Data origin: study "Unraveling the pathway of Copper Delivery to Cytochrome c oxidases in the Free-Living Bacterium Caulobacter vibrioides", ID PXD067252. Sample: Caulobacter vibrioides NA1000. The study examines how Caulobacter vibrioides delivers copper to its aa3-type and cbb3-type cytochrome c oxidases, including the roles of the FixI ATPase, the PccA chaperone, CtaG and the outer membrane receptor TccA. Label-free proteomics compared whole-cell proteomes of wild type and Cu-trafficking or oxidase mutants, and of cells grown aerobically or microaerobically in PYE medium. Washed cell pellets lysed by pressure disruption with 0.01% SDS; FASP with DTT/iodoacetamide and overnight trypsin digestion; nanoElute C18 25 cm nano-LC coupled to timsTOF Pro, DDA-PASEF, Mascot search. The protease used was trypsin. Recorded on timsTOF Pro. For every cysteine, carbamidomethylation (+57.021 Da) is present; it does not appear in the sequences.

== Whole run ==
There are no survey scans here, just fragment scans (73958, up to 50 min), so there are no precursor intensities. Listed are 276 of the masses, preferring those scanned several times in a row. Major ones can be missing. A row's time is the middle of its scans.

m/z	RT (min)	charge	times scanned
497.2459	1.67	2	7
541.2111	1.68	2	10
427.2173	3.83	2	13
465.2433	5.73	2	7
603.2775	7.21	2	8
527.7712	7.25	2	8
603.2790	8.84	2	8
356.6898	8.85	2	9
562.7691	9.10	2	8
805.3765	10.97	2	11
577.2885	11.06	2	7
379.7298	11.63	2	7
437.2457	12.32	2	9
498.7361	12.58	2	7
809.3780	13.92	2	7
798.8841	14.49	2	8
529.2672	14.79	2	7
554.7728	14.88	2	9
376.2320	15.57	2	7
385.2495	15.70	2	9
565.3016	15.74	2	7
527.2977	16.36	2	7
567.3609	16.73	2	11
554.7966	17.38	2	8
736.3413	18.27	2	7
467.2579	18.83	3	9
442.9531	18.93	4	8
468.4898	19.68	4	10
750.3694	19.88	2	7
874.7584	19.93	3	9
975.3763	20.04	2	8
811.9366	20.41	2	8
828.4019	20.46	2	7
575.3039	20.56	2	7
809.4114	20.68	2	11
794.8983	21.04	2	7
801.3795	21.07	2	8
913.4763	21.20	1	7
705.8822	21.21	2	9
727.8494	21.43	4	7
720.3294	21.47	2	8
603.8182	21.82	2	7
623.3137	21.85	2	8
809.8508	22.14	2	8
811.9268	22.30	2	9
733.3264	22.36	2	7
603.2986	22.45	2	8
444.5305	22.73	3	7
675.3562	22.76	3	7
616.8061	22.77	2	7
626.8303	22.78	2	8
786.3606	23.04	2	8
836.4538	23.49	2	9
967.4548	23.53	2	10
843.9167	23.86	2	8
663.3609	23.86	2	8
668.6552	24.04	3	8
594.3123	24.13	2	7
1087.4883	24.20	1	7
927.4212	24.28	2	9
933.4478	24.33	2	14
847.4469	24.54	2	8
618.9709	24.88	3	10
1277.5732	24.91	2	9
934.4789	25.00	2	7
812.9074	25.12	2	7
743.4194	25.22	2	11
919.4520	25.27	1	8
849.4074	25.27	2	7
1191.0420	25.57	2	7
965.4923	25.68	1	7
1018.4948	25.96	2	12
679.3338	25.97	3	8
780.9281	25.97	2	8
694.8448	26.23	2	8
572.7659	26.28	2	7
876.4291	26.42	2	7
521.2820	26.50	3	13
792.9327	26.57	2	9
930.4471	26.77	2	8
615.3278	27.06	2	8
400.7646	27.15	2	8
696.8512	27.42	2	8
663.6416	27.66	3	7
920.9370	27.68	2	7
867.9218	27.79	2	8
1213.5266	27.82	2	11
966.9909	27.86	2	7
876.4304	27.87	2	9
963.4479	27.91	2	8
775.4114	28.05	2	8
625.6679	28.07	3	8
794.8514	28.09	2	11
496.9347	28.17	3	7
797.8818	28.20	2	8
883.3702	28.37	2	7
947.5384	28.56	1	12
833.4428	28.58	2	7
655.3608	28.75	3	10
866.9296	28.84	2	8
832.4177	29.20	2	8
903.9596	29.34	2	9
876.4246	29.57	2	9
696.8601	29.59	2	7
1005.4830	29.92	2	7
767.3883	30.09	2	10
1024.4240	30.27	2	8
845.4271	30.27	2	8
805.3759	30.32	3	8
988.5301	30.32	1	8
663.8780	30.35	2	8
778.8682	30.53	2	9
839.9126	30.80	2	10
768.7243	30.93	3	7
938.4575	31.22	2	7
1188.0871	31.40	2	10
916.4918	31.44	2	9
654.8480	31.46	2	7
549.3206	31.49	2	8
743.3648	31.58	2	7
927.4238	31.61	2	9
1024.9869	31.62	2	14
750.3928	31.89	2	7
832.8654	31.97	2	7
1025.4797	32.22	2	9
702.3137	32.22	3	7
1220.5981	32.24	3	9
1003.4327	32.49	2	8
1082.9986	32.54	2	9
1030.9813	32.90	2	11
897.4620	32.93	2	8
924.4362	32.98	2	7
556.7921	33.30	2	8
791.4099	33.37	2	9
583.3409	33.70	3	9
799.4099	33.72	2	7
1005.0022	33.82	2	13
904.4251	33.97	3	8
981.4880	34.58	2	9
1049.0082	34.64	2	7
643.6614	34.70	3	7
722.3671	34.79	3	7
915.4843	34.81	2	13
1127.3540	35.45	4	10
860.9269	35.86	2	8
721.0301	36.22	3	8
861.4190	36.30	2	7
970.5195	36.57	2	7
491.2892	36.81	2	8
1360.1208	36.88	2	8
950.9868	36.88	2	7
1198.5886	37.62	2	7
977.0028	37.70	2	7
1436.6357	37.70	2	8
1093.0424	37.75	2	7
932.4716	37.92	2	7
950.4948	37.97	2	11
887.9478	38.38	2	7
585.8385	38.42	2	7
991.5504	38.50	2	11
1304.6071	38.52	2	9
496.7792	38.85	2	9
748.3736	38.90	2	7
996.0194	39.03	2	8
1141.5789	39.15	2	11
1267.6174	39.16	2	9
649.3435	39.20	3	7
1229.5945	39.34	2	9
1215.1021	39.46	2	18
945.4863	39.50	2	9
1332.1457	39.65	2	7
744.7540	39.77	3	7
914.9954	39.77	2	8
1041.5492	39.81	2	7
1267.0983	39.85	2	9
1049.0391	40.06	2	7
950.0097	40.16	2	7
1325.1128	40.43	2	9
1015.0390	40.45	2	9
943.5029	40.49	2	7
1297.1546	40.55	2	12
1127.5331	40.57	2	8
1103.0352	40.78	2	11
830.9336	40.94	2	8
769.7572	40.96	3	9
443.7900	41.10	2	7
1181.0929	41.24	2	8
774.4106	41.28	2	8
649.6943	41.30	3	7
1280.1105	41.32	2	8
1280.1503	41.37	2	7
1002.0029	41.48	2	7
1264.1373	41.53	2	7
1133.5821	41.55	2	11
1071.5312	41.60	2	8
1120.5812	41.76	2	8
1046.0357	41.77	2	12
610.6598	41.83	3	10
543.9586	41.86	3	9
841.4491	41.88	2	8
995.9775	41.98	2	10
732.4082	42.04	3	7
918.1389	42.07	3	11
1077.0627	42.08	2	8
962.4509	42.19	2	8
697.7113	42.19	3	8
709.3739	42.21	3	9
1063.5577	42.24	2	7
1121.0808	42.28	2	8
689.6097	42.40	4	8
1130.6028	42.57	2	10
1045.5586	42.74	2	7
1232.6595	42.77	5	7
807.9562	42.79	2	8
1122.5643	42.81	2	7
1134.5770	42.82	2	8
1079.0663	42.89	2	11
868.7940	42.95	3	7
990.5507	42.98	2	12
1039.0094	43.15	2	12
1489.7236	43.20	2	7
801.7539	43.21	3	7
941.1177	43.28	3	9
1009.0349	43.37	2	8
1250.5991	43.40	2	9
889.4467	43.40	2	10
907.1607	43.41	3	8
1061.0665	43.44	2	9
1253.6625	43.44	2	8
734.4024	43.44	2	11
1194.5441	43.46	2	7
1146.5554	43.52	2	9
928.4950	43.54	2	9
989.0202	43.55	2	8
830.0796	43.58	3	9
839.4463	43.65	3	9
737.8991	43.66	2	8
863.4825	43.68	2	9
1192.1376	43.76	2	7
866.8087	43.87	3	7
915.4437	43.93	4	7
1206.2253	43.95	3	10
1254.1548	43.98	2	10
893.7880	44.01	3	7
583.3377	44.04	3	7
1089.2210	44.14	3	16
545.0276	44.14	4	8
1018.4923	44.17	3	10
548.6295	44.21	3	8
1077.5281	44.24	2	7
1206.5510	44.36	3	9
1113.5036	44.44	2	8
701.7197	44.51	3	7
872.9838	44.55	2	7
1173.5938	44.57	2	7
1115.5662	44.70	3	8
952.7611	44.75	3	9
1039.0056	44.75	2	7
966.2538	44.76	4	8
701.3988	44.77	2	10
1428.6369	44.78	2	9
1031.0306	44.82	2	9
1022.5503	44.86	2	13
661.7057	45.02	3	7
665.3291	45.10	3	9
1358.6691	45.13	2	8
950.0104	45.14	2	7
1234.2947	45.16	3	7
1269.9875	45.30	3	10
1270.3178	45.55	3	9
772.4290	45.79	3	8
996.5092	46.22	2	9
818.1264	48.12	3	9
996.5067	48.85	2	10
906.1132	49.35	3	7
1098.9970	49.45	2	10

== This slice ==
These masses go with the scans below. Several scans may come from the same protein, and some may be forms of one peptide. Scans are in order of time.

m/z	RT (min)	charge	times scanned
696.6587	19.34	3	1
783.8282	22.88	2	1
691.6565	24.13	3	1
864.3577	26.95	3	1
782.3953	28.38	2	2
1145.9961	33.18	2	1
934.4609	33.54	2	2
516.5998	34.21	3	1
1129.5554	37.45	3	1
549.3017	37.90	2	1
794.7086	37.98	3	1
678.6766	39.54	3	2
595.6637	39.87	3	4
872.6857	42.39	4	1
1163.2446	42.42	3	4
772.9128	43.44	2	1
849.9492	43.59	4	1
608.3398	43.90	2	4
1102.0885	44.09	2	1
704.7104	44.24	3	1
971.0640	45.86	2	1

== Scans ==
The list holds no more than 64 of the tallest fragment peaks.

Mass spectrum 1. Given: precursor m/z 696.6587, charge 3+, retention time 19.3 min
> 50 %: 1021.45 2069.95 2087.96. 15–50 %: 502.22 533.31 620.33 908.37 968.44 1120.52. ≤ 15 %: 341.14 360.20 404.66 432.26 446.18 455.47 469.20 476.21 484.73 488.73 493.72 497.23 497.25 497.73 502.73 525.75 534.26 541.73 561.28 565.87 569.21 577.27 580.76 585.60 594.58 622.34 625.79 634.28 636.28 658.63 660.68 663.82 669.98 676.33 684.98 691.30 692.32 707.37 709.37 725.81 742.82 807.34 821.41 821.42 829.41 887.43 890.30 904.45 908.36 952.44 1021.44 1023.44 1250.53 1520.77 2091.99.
Peaks accounted for: 432.26 -> y4 | 533.31 -> y5 | 620.33 -> y6 | 707.37 -> y7 | 821.41 -> y8 | 968.44 -> y9 | 484.73 -> y9++ | 534.26 -> y10++ | 569.21 -> b5 | 908.37 -> b8 | 1021.45 -> b9 | 1120.52 -> b10 | 634.28 -> b11++ | 691.30 -> b12++ | 904.45 -> y9-CH4SO | 476.21 -> y9-NH3++ | 525.75 -> y10-NH3++ | 502.22 -> b9-H2O++ | 725.81 -> b13-H2O++ | 2087.96 -> parent
What it could be:
  DGCVHTHTLVM[+15.9949]NSSTGTVR (high)
Protein: Fructose-1,6-bisphosphatase (glpX, A0A0H3C840)

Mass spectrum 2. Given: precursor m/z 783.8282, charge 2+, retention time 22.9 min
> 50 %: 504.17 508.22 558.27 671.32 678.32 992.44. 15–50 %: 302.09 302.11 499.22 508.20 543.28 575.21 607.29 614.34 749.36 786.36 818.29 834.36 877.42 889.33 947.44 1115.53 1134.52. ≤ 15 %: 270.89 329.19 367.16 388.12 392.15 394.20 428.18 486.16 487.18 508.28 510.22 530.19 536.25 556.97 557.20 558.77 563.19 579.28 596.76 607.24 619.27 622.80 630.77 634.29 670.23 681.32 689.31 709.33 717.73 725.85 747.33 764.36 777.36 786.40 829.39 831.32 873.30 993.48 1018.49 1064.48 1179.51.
Peaks accounted for: 508.22 -> y4 | 607.29 -> y5 | 678.32 -> y6 | 749.36 -> y7 | 877.42 -> y8 | 992.44 -> y9 | 1134.52 -> y11 | 302.09 -> b3 | 504.17 -> b5 | 575.21 -> b6 | 818.29 -> b8 | 889.33 -> b9 | 329.19 -> y3-CH4SO | 558.77 -> y11-H2O++ | 486.16 -> b5-H2O | 557.20 -> b6-H2O
What it could be:
  GDEMAADQAAVDAM[+15.9949]R (high)
Protein: Fructose-1,6-bisphosphatase (glpX, A0A0H3C840)

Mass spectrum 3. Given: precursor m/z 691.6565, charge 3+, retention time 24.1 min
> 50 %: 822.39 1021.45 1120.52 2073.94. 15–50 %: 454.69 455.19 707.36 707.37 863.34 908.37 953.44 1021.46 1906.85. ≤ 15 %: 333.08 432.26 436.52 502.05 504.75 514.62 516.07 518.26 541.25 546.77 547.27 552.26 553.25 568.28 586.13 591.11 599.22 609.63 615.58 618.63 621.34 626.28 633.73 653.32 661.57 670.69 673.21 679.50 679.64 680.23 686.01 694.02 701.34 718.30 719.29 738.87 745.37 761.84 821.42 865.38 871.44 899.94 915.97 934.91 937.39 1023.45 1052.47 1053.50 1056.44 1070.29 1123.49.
Relative to scan 1, this peptide measures about 15.01 Da lighter. Recurring here: that scan's b8, b9, b10, y4 and y7. Moved by the same mass: scan 1's y9 to 953.44.
Peaks accounted for: 432.26 -> y4 | 707.37 -> y7 | 822.39 -> y8 | 953.44 -> y9 | 821.42 -> y15++ | 653.32 -> y18+++ | 333.08 -> b3 | 908.37 -> b8 | 454.69 -> b8++ | 1021.45 -> b9 | 1120.52 -> b10 | 626.28 -> b11++ | 718.30 -> b13-H2O++ | 761.84 -> b14-H2O++
What it could be:
  DGCVHTHTLVMN[+0.9840]SSTGTVR (fairly high)
Protein: Fructose-1,6-bisphosphatase (glpX, A0A0H3C840)

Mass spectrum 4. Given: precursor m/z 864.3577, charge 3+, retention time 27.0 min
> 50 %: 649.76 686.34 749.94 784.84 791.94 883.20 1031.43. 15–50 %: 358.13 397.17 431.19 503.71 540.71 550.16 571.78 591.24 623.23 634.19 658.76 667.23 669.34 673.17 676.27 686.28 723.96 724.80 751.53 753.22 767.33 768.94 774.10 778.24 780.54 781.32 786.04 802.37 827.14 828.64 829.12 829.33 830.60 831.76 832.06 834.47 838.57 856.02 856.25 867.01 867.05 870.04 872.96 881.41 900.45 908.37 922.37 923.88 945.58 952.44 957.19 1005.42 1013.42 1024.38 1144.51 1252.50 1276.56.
Peaks accounted for: 686.34 -> y6 | 1031.43 -> y9 | 1144.51 -> y10 | 623.23 -> b11++ | 658.76 -> b12++ | 1013.42 -> y9-H2O | 540.71 -> b10-H2O++ | 649.76 -> b12-H2O++ | 829.33 -> b15-H2O++
What it could be:
  EQTTHDEADAM[+15.9949]AMIDDDPSTEPR (low)
Protein: Integral membrane protein (CCNA_01295, A0A0H3C7S8), if the peptide is right

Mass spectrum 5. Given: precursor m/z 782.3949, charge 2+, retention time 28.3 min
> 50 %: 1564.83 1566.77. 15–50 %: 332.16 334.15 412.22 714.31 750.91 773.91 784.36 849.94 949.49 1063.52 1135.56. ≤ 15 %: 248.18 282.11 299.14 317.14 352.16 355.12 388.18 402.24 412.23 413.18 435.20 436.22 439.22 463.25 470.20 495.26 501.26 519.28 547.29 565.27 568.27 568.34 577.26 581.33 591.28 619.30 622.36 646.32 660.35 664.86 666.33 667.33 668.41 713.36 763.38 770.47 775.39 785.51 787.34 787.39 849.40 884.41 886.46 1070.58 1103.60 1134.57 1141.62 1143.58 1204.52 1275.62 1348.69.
Peaks accounted for: 1063.52 -> y9 | 1134.57 -> y10 | 1348.69 -> y12 | 317.14 -> b3 | 501.26 -> b5 | 666.33 -> y12-NH3++ | 299.14 -> b3-H2O | 412.22 -> b4-H2O
What it could be:
  SQTIALYEHVM[+15.9949]AGK (fairly high)
Protein: DNA polymerase III subunit gamma/tau (dnaX, A0A0H3C6E2)

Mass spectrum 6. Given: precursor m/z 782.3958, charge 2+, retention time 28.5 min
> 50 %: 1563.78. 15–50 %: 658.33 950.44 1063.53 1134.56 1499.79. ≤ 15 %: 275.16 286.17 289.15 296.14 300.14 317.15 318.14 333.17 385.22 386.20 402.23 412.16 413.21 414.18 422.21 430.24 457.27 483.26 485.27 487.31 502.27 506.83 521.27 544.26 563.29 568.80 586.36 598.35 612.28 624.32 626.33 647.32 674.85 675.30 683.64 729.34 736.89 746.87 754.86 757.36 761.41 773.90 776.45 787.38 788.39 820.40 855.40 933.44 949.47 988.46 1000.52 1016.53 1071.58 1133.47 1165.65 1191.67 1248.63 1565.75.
The same precursor as scan 5 and at about the same time. The peaks in common include that scan's b3, y9 and y10.
Peaks accounted for: 422.21 -> y4 | 521.27 -> y5 | 658.33 -> y6 | 787.38 -> y7 | 950.44 -> y8 | 1063.53 -> y9 | 1134.56 -> y10 | 624.32 -> y11++ | 674.85 -> y12++ | 317.15 -> b3 | 430.24 -> b4 | 457.27 -> y5-CH4SO | 413.21 -> b4-NH3 | 483.26 -> b5-H2O | 563.29 -> b10-NH3++ | 289.15 -> a3 | 402.23 -> a4 | 1563.78 -> parent
What it could be:
  SQTIALYEHVM[+15.9949]AGK (high)
Protein: DNA polymerase III subunit gamma/tau (dnaX, A0A0H3C6E2)

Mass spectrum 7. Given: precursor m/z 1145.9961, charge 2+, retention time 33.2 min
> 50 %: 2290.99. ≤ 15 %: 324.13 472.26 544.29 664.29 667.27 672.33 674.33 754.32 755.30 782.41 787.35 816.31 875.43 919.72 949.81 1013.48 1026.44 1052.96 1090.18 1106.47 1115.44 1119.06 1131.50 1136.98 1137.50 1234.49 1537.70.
Peaks accounted for: 472.26 -> y4 | 672.33 -> y6 | 787.35 -> y7 | 1537.70 -> y14 | 1052.96 -> y19++ | 324.13 -> b3 | 667.27 -> b6 | 1136.98 -> parent-H2O++ | 1137.50 -> parent-NH3++ | 2290.99 -> parent
What it could be:
  ADHDDLSPDSAPPWDEAPAER (fairly high)
Protein: DNA polymerase III subunit gamma/tau (dnaX, A0A0H3C6E2)

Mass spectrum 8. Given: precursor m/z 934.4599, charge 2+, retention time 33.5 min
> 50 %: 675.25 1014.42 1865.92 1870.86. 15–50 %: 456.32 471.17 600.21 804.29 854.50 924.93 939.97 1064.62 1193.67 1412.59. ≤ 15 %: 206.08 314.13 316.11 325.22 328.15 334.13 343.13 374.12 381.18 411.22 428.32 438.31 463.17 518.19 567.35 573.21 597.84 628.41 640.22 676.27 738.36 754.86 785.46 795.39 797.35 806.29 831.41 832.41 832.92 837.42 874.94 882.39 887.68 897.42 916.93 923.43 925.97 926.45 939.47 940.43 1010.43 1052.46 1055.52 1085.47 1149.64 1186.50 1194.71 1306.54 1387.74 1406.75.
Peaks accounted for: 334.13 -> y3 | 463.17 -> y4 | 675.25 -> y6 | 804.29 -> y7 | 1014.42 -> y9 | 1085.47 -> y10 | 1186.50 -> y11 | 1412.59 -> y13 | 456.32 -> b4 | 854.50 -> b8 | 1064.62 -> b10 | 1193.67 -> b11 | 832.41 -> b15++ | 316.11 -> y3-H2O | 438.31 -> b4-H2O | 1387.74 -> b13-H2O | 328.15 -> internal TPE | 411.22 -> internal APLE | 471.17 -> internal EPDE | 600.21 -> internal PDEEE
What it could be:
  KILTPETAPLEPDEEEG (high)
Protein: DNA polymerase III subunit gamma/tau (dnaX, A0A0H3C6E2)

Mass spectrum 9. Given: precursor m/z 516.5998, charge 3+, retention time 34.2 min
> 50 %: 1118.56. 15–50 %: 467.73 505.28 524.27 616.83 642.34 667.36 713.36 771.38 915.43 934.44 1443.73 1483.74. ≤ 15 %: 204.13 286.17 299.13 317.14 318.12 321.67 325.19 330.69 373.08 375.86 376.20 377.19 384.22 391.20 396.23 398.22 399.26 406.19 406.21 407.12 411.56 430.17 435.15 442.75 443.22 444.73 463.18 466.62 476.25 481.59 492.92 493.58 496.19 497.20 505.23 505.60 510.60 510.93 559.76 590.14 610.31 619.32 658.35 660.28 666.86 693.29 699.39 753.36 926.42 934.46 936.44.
Relative to scan 6, this peptide measures about 16.00 Da lighter. Recurring here: scan 6's b3. Moved by the same mass: scan 6's y4 to 406.21, y5 to 505.28, y6 to 642.34, y7 to 771.38, y8 to 934.44.
Peaks accounted for: 204.13 -> y2 | 406.21 -> y4 | 505.28 -> y5 | 642.34 -> y6 | 771.38 -> y7 | 934.44 -> y8 | 467.73 -> y8++ | 524.27 -> y9++ | 1118.56 -> y10 | 666.86 -> y12++ | 317.14 -> b3 | 753.36 -> y7-H2O | 377.19 -> y7-H2O++ | 1443.73 -> y13-NH3 | 299.13 -> b3-H2O | 510.60 -> parent-H2O+++ | 510.93 -> parent-NH3+++ | 286.17 -> internal TIA | 399.26 -> internal TIAL | 430.17 -> internal YEH | 667.36 -> y12++ M+1
What it could be:
  SQTIALYEHVMAGK (high)
Protein: DNA polymerase III subunit gamma/tau (dnaX, A0A0H3C6E2)

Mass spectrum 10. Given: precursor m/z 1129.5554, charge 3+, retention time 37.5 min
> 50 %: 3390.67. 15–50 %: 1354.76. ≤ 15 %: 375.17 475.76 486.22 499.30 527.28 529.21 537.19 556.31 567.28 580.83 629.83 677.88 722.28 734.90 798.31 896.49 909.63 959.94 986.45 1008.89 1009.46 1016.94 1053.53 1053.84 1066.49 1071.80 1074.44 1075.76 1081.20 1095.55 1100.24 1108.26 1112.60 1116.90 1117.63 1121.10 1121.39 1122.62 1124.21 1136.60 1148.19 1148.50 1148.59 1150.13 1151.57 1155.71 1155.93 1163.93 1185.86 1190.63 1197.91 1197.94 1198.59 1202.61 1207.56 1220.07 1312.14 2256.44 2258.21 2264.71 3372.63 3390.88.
Peaks accounted for: 499.30 -> y5 | 475.76 -> y10++ | 580.83 -> y12++ | 1354.76 -> y14 | 677.88 -> y14++ | 734.90 -> y15++ | 1095.55 -> y21++ | 959.94 -> b17++ | 1016.94 -> b18++
What it could be:
  LDYDAAVQHLAPACEYTNPPPIGTVHGPAGVR (low)
Protein: Limonene-1,2-epoxide hydrolase (CCNA_03056, A0A0H3CC86), if the peptide is right

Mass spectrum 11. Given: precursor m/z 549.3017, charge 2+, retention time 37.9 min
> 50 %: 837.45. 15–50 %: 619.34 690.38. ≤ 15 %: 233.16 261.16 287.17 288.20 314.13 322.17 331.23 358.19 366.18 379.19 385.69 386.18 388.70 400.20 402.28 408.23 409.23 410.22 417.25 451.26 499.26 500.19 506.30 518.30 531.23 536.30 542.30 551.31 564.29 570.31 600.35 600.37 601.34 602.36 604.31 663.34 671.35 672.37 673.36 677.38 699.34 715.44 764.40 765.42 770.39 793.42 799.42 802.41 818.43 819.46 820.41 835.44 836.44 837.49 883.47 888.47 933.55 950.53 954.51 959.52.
Peaks accounted for: 288.20 -> y2 | 417.25 -> y3 | 518.30 -> y4 | 619.34 -> y5 | 690.38 -> y6 | 837.45 -> y7 | 950.53 -> y8 | 261.16 -> b2 | 408.23 -> b3 | 601.34 -> y5-H2O | 672.37 -> y6-H2O | 673.36 -> y6-NH3 | 820.41 -> y7-NH3 | 410.22 -> y7-H2O++ | 663.34 -> b6-H2O | 233.16 -> a2
What it could be:
  FIFATTEIR (high)
Protein: DNA polymerase III subunit gamma/tau (dnaX, A0A0H3C6E2)

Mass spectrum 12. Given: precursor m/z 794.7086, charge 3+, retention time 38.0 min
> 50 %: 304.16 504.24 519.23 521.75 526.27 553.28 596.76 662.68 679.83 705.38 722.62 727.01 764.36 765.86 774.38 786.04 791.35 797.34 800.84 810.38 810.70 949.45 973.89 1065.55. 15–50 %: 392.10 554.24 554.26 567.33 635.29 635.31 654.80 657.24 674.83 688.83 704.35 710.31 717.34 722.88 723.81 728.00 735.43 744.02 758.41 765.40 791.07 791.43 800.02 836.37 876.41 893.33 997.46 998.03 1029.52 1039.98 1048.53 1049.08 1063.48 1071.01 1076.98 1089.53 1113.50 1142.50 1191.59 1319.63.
Peaks accounted for: 304.16 -> y2 | 635.31 -> y5 | 764.36 -> y6 | 1063.48 -> y11 | 596.76 -> y12++ | 836.37 -> b7 | 949.45 -> b8 | 1048.53 -> b9 | 1319.63 -> b12 | 688.83 -> b13++ | 717.34 -> b14++ | 1039.98 -> b21++ | 679.83 -> b13-H2O++ | 765.86 -> b16-NH3++ | 567.33 -> internal PWLVA
What it could be:
  EHTGQPWLVAAEGGGGAESLMER (high)
Protein: DNA polymerase III subunit gamma/tau (dnaX, A0A0H3C6E2)

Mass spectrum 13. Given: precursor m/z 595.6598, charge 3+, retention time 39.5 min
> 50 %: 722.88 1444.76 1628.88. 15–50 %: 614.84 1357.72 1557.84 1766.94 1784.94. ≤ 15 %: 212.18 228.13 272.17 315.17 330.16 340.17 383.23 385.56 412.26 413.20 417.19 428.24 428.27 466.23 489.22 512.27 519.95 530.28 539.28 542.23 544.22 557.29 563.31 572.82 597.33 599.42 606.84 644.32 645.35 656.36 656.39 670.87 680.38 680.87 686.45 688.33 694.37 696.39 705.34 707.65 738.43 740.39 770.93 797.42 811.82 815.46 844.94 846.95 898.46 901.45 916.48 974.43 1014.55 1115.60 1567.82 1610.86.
Peaks accounted for: 272.17 -> y2 | 428.27 -> y3 | 656.39 -> y5 | 1014.55 -> y8 | 1115.60 -> y9 | 614.84 -> y10++ | 1444.76 -> y12 | 722.88 -> y12++ | 1557.84 -> y13 | 519.95 -> y13+++ | 1628.88 -> y14 | 228.13 -> b3 | 428.24 -> b5 | 557.29 -> b6 | 1357.72 -> b13 | 1610.86 -> b15 | 738.43 -> y6-NH3 | 898.46 -> y7-NH3 | 670.87 -> y11-NH3++ | 539.28 -> b6-H2O | 797.42 -> b15-NH3++ | 330.16 -> internal LSE
What it could be:
  GVALSEITVCVLDRPR (high)
Protein: Fructose-1,6-bisphosphatase (glpX, A0A0H3C840)

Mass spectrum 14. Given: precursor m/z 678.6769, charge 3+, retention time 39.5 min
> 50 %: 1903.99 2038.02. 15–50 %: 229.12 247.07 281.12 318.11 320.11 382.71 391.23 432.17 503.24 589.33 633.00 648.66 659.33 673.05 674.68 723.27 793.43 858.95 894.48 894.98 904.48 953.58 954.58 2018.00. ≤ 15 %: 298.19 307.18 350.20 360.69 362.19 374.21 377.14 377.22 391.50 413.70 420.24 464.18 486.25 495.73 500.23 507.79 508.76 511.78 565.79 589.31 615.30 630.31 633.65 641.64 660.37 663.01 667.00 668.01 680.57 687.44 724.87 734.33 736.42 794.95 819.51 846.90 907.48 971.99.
Peaks accounted for: 391.23 -> y3 | 953.58 -> y9 | 736.42 -> y14++ | 793.43 -> y15++ | 858.95 -> y16++ | 894.48 -> y17++ | 318.11 -> b3 | 374.21 -> y3-NH3 | 894.98 -> y17++ M+1
What it could be:
  MDAMNDFGAKPAVVPVPFK (fairly high)
Protein: non-reducing end alpha-L-arabinofuranosidase (abfA, A0A0H3C6Q9)

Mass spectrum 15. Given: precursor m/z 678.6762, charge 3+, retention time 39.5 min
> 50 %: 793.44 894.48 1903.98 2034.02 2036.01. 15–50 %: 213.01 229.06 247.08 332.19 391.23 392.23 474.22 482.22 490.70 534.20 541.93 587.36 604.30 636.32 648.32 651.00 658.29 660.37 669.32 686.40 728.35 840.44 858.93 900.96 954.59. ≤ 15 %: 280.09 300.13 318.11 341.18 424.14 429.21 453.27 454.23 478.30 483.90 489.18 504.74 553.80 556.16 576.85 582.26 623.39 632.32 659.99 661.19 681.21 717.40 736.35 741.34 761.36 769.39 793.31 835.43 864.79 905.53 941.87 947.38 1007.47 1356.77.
The same precursor as scan 14 and at about the same time. Recurring here: scan 14's b3, y3, y15++ and y17++.
Peaks accounted for: 391.23 -> y3 | 587.36 -> y5 | 793.44 -> y15++ | 894.48 -> y17++ | 247.08 -> b2 | 318.11 -> b3 | 229.06 -> b2-H2O | 661.19 -> b6-NH3 | 2034.02 -> parent
What it could be:
  MDAMNDFGAKPAVVPVPFK (fairly high)
Protein: non-reducing end alpha-L-arabinofuranosidase (abfA, A0A0H3C6Q9)

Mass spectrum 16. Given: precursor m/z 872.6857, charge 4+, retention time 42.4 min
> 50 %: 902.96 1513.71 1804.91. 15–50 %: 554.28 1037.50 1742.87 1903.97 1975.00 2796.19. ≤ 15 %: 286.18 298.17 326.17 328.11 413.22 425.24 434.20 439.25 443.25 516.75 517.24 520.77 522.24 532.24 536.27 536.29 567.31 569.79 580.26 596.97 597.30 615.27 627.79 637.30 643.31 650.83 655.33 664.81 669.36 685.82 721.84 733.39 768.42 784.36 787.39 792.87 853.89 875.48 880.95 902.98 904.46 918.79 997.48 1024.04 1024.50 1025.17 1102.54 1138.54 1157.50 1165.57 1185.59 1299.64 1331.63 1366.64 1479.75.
Peaks accounted for: 597.30 -> y5 | 413.22 -> y7++ | 1037.50 -> y9 | 1138.54 -> y10 | 1366.64 -> y12 | 1479.75 -> y13 | 1804.91 -> y16 | 902.96 -> y16++ | 1903.97 -> y17 | 1975.00 -> y18 | 1024.50 -> y28+++ | 286.18 -> b3 | 532.24 -> b5 | 997.48 -> b9 | 1165.57 -> b11 | 664.81 -> b12++ | 721.84 -> b13++ | 1513.71 -> b14 | 792.87 -> b15++ | 784.36 -> b15-NH3++ | 326.17 -> internal PDL | 439.25 -> internal PDLI | 443.25 -> internal IDIT | 517.24 -> internal PAYNA
What it could be:
  SVVMDLNHTPAYNAAVPDLIDITPDEVAQHNK (high)
Protein: Integral membrane protein (CCNA_01295, A0A0H3C7S8)

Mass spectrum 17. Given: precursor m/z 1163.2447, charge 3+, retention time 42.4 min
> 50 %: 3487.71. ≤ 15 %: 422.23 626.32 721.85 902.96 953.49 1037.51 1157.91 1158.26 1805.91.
Same neutral mass as scan 16, at another charge and at about the same time. The peaks in common include scan 16's b13++, y9 and y16++.
Peaks accounted for: 1037.51 -> y9 | 626.32 -> y11++ | 902.96 -> y16++ | 721.85 -> b13++ | 3487.71 -> parent
What it could be:
  SVVMDLNHTPAYNAAVPDLIDITPDEVAQHNK (low)
Protein: Integral membrane protein (CCNA_01295, A0A0H3C7S8), if the peptide is right

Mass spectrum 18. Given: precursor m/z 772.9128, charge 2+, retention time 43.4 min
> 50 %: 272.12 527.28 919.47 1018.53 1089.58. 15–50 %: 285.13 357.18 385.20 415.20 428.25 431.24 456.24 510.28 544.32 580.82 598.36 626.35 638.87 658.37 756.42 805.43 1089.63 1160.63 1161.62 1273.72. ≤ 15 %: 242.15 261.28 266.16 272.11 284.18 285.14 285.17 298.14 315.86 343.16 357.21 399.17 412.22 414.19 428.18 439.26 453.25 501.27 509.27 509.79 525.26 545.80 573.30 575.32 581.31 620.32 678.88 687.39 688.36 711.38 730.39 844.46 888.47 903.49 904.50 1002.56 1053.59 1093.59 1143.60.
Peaks accounted for: 284.18 -> y2 | 431.24 -> y3 | 544.32 -> y4 | 658.37 -> y5 | 805.43 -> y6 | 919.47 -> y7 | 1018.53 -> y8 | 1089.58 -> y9 | 1160.63 -> y10 | 580.82 -> y10++ | 1273.72 -> y11 | 272.12 -> b3 | 385.20 -> b4 | 456.24 -> b5 | 527.28 -> b6 | 626.35 -> b7 | 1143.60 -> y10-NH3 | 509.27 -> b6-H2O | 357.21 -> a4 | 428.25 -> a5 | 242.15 -> internal AAV | 1161.62 -> y10 M+1
What it could be:
  DGVLAAVNFNIFHK (high)
Protein: non-reducing end alpha-L-arabinofuranosidase (abfA, A0A0H3C6Q9)

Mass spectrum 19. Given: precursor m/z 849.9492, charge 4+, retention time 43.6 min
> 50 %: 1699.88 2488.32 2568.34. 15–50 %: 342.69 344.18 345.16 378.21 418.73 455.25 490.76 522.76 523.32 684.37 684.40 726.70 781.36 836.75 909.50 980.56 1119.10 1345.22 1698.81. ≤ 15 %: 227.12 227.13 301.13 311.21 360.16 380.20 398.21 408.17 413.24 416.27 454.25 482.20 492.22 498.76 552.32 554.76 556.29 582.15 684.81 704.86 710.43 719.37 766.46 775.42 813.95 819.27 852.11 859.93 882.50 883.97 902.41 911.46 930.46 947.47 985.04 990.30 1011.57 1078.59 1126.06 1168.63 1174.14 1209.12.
Peaks accounted for: 416.27 -> y4 | 684.37 -> y7 | 342.69 -> y7++ | 378.21 -> y8++ | 909.50 -> y10 | 455.25 -> y10++ | 883.97 -> y19++ | 985.04 -> b17++ | 1209.12 -> b21++ | 2488.32 -> b22 | 398.21 -> y9-NH3++ | 2568.34 -> b23-NH3 | 380.20 -> internal PGAPG
What it could be:
  LDVEQYVRPINFRPGAITFEAAPGAPGNLAGR (very low)
  LDVEQYVRPINFRPGALTFEAAPGAPGNLAGR (very low)
Protein: DNA polymerase III subunit gamma/tau (dnaX, A0A0H3C6E2), if the peptide is right

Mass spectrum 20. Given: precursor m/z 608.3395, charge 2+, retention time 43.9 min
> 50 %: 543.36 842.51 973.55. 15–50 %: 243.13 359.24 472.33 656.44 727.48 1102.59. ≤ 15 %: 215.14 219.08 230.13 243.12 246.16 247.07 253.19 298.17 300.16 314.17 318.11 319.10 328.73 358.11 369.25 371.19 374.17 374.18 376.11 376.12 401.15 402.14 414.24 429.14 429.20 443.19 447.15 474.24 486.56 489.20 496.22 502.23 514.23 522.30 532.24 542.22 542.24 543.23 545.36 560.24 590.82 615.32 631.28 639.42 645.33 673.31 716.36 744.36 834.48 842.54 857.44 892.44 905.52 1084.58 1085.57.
Peaks accounted for: 246.16 -> y2 | 359.24 -> y3 | 472.33 -> y4 | 543.36 -> y5 | 656.44 -> y6 | 328.73 -> y6++ | 727.48 -> y7 | 842.51 -> y8 | 973.55 -> y9 | 1102.59 -> y10 | 243.13 -> b2 | 489.20 -> b4 | 560.24 -> b5 | 673.31 -> b6 | 744.36 -> b7 | 857.44 -> b8 | 639.42 -> y6-NH3 | 1084.58 -> y10-H2O | 1085.57 -> y10-NH3 | 542.22 -> b5-H2O | 215.14 -> a2 | 532.24 -> a5 | 645.33 -> a6 | 716.36 -> a7 | 318.11 -> internal MDA | 369.25 -> internal ALAL | 371.19 -> internal DALA | 447.15 -> internal EMDA
What it could be:
  IEMDALALIAR (high)
Protein: DNA polymerase III subunit gamma/tau (dnaX, A0A0H3C6E2)

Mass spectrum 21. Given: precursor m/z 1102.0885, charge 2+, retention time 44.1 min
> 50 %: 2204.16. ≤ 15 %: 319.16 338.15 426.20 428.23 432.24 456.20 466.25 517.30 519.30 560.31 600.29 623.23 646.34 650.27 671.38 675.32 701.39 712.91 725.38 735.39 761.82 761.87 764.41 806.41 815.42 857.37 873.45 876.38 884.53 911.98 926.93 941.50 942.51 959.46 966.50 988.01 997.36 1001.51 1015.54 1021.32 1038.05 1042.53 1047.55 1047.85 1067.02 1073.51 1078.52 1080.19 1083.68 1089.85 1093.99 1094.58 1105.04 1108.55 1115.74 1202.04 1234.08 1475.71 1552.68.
Peaks accounted for: 319.16 -> y3 | 517.30 -> y5 | 646.34 -> y6 | 941.50 -> b8 | 560.31 -> b10-H2O++
What it could be:
  LKDGWVELPVTGVYEVVDGK (low)
Protein: Limonene-1,2-epoxide hydrolase (CCNA_03056, A0A0H3CC86), if the peptide is right

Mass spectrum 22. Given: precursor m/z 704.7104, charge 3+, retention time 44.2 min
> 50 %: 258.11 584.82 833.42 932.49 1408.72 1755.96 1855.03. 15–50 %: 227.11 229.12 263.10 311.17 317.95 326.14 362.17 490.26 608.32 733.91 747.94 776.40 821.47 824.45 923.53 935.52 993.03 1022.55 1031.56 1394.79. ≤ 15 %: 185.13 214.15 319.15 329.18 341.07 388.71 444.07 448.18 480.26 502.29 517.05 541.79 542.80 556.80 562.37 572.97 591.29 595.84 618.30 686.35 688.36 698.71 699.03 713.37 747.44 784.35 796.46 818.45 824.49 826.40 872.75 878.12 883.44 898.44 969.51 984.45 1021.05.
Peaks accounted for: 480.26 -> y4 | 608.32 -> y5 | 776.40 -> y7 | 388.71 -> y7++ | 833.42 -> y8 | 932.49 -> y9 | 1031.56 -> y10 | 584.82 -> y11++ | 1394.79 -> y13 | 747.44 -> y14++ | 1755.96 -> y16 | 1855.03 -> y17 | 1021.05 -> y19++ | 258.11 -> b3 | 969.51 -> b19++ | 591.29 -> y5-NH3 | 698.71 -> parent-H2O+++ | 699.03 -> parent-NH3+++ | 229.12 -> internal EV | 263.10 -> internal DF | 362.17 -> internal VDF
What it could be:
  AGEVDFVLLHVVGAPQAYAR (high)
Protein: Rhodanese-related sulfurtransferase (CCNA_03477, A0A0H3CBP3)

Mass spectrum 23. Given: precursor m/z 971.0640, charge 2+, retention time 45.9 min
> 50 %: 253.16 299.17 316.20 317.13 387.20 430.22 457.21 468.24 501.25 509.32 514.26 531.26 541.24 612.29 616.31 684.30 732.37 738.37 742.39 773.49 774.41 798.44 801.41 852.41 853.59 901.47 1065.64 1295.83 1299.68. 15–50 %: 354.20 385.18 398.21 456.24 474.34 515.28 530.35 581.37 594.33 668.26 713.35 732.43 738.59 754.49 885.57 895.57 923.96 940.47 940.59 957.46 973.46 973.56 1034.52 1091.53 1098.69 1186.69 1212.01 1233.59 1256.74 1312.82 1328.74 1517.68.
Peaks accounted for: 474.34 -> y4 | 885.57 -> y8 | 1098.69 -> y10 | 1312.82 -> y12 | 317.13 -> b3 | 430.22 -> b4 | 501.25 -> b5 | 957.46 -> b9 | 754.49 -> y7-H2O | 612.29 -> b6-NH3 | 940.47 -> b9-NH3
What it could be:
  MANIAQTINVLQAVILTK (fairly high)
Protein: non-reducing end alpha-L-arabinofuranosidase (abfA, A0A0H3C6Q9)

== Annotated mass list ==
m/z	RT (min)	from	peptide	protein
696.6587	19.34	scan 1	DGCVHTHTLVM[+15.9949]NSSTGTVR	glpX
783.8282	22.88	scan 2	GDEMAADQAAVDAM[+15.9949]R	glpX
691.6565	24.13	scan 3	DGCVHTHTLVMN[+0.9840]SSTGTVR	glpX
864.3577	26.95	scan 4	EQTTHDEADAM[+15.9949]AMIDDDPSTEPR (uncertain)	Integral membrane protein (A0A0H3C7S8), if the peptide is right
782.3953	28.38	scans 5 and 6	SQTIALYEHVM[+15.9949]AGK	dnaX
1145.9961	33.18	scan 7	ADHDDLSPDSAPPWDEAPAER	dnaX
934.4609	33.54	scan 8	KILTPETAPLEPDEEEG	dnaX
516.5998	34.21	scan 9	SQTIALYEHVMAGK	dnaX
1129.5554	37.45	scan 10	LDYDAAVQHLAPACEYTNPPPIGTVHGPAGVR (uncertain)	Limonene-1,2-epoxide hydrolase (A0A0H3CC86), if the peptide is right
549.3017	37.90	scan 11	FIFATTEIR	dnaX
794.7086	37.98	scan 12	EHTGQPWLVAAEGGGGAESLMER	dnaX
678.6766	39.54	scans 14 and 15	MDAMNDFGAKPAVVPVPFK	abfA
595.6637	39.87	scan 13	GVALSEITVCVLDRPR	glpX
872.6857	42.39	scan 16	SVVMDLNHTPAYNAAVPDLIDITPDEVAQHNK	Integral membrane protein (A0A0H3C7S8)
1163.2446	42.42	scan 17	SVVMDLNHTPAYNAAVPDLIDITPDEVAQHNK (uncertain)	Integral membrane protein (A0A0H3C7S8), if the peptide is right
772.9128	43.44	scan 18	DGVLAAVNFNIFHK	abfA
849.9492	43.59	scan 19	LDVEQYVRPINFRPGAITFEAAPGAPGNLAGR (only a guess)	dnaX, if the peptide is right
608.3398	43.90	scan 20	IEMDALALIAR	dnaX
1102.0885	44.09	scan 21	LKDGWVELPVTGVYEVVDGK (uncertain)	Limonene-1,2-epoxide hydrolase (A0A0H3CC86), if the peptide is right
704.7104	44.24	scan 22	AGEVDFVLLHVVGAPQAYAR	Rhodanese-related sulfurtransferase (A0A0H3CBP3)
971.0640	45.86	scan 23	MANIAQTINVLQAVILTK	abfA

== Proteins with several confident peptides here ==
- Scans 1, 2, 3 and 13: 3 peptides of Fructose-1,6-bisphosphatase (glpX, A0A0H3C840). These scans cover residues 32-46, 157-172 and 291-309 of its 317 residues.
- Scans 5, 6, 7, 8, 9, 11, 12 and 20: 6 peptides of DNA polymerase III subunit gamma/tau (dnaX, A0A0H3C6E2). These scans cover residues 2-22, 209-217, 255-265, 306-319, 535-557 and 592-608 of its 608 residues. Scan 19 may belong here too.
- Scans 14, 15, 18 and 23: 3 peptides of non-reducing end alpha-L-arabinofuranosidase (abfA, A0A0H3C6Q9). These scans cover residues 344-357, 364-381 and 474-492 of its 516 residues.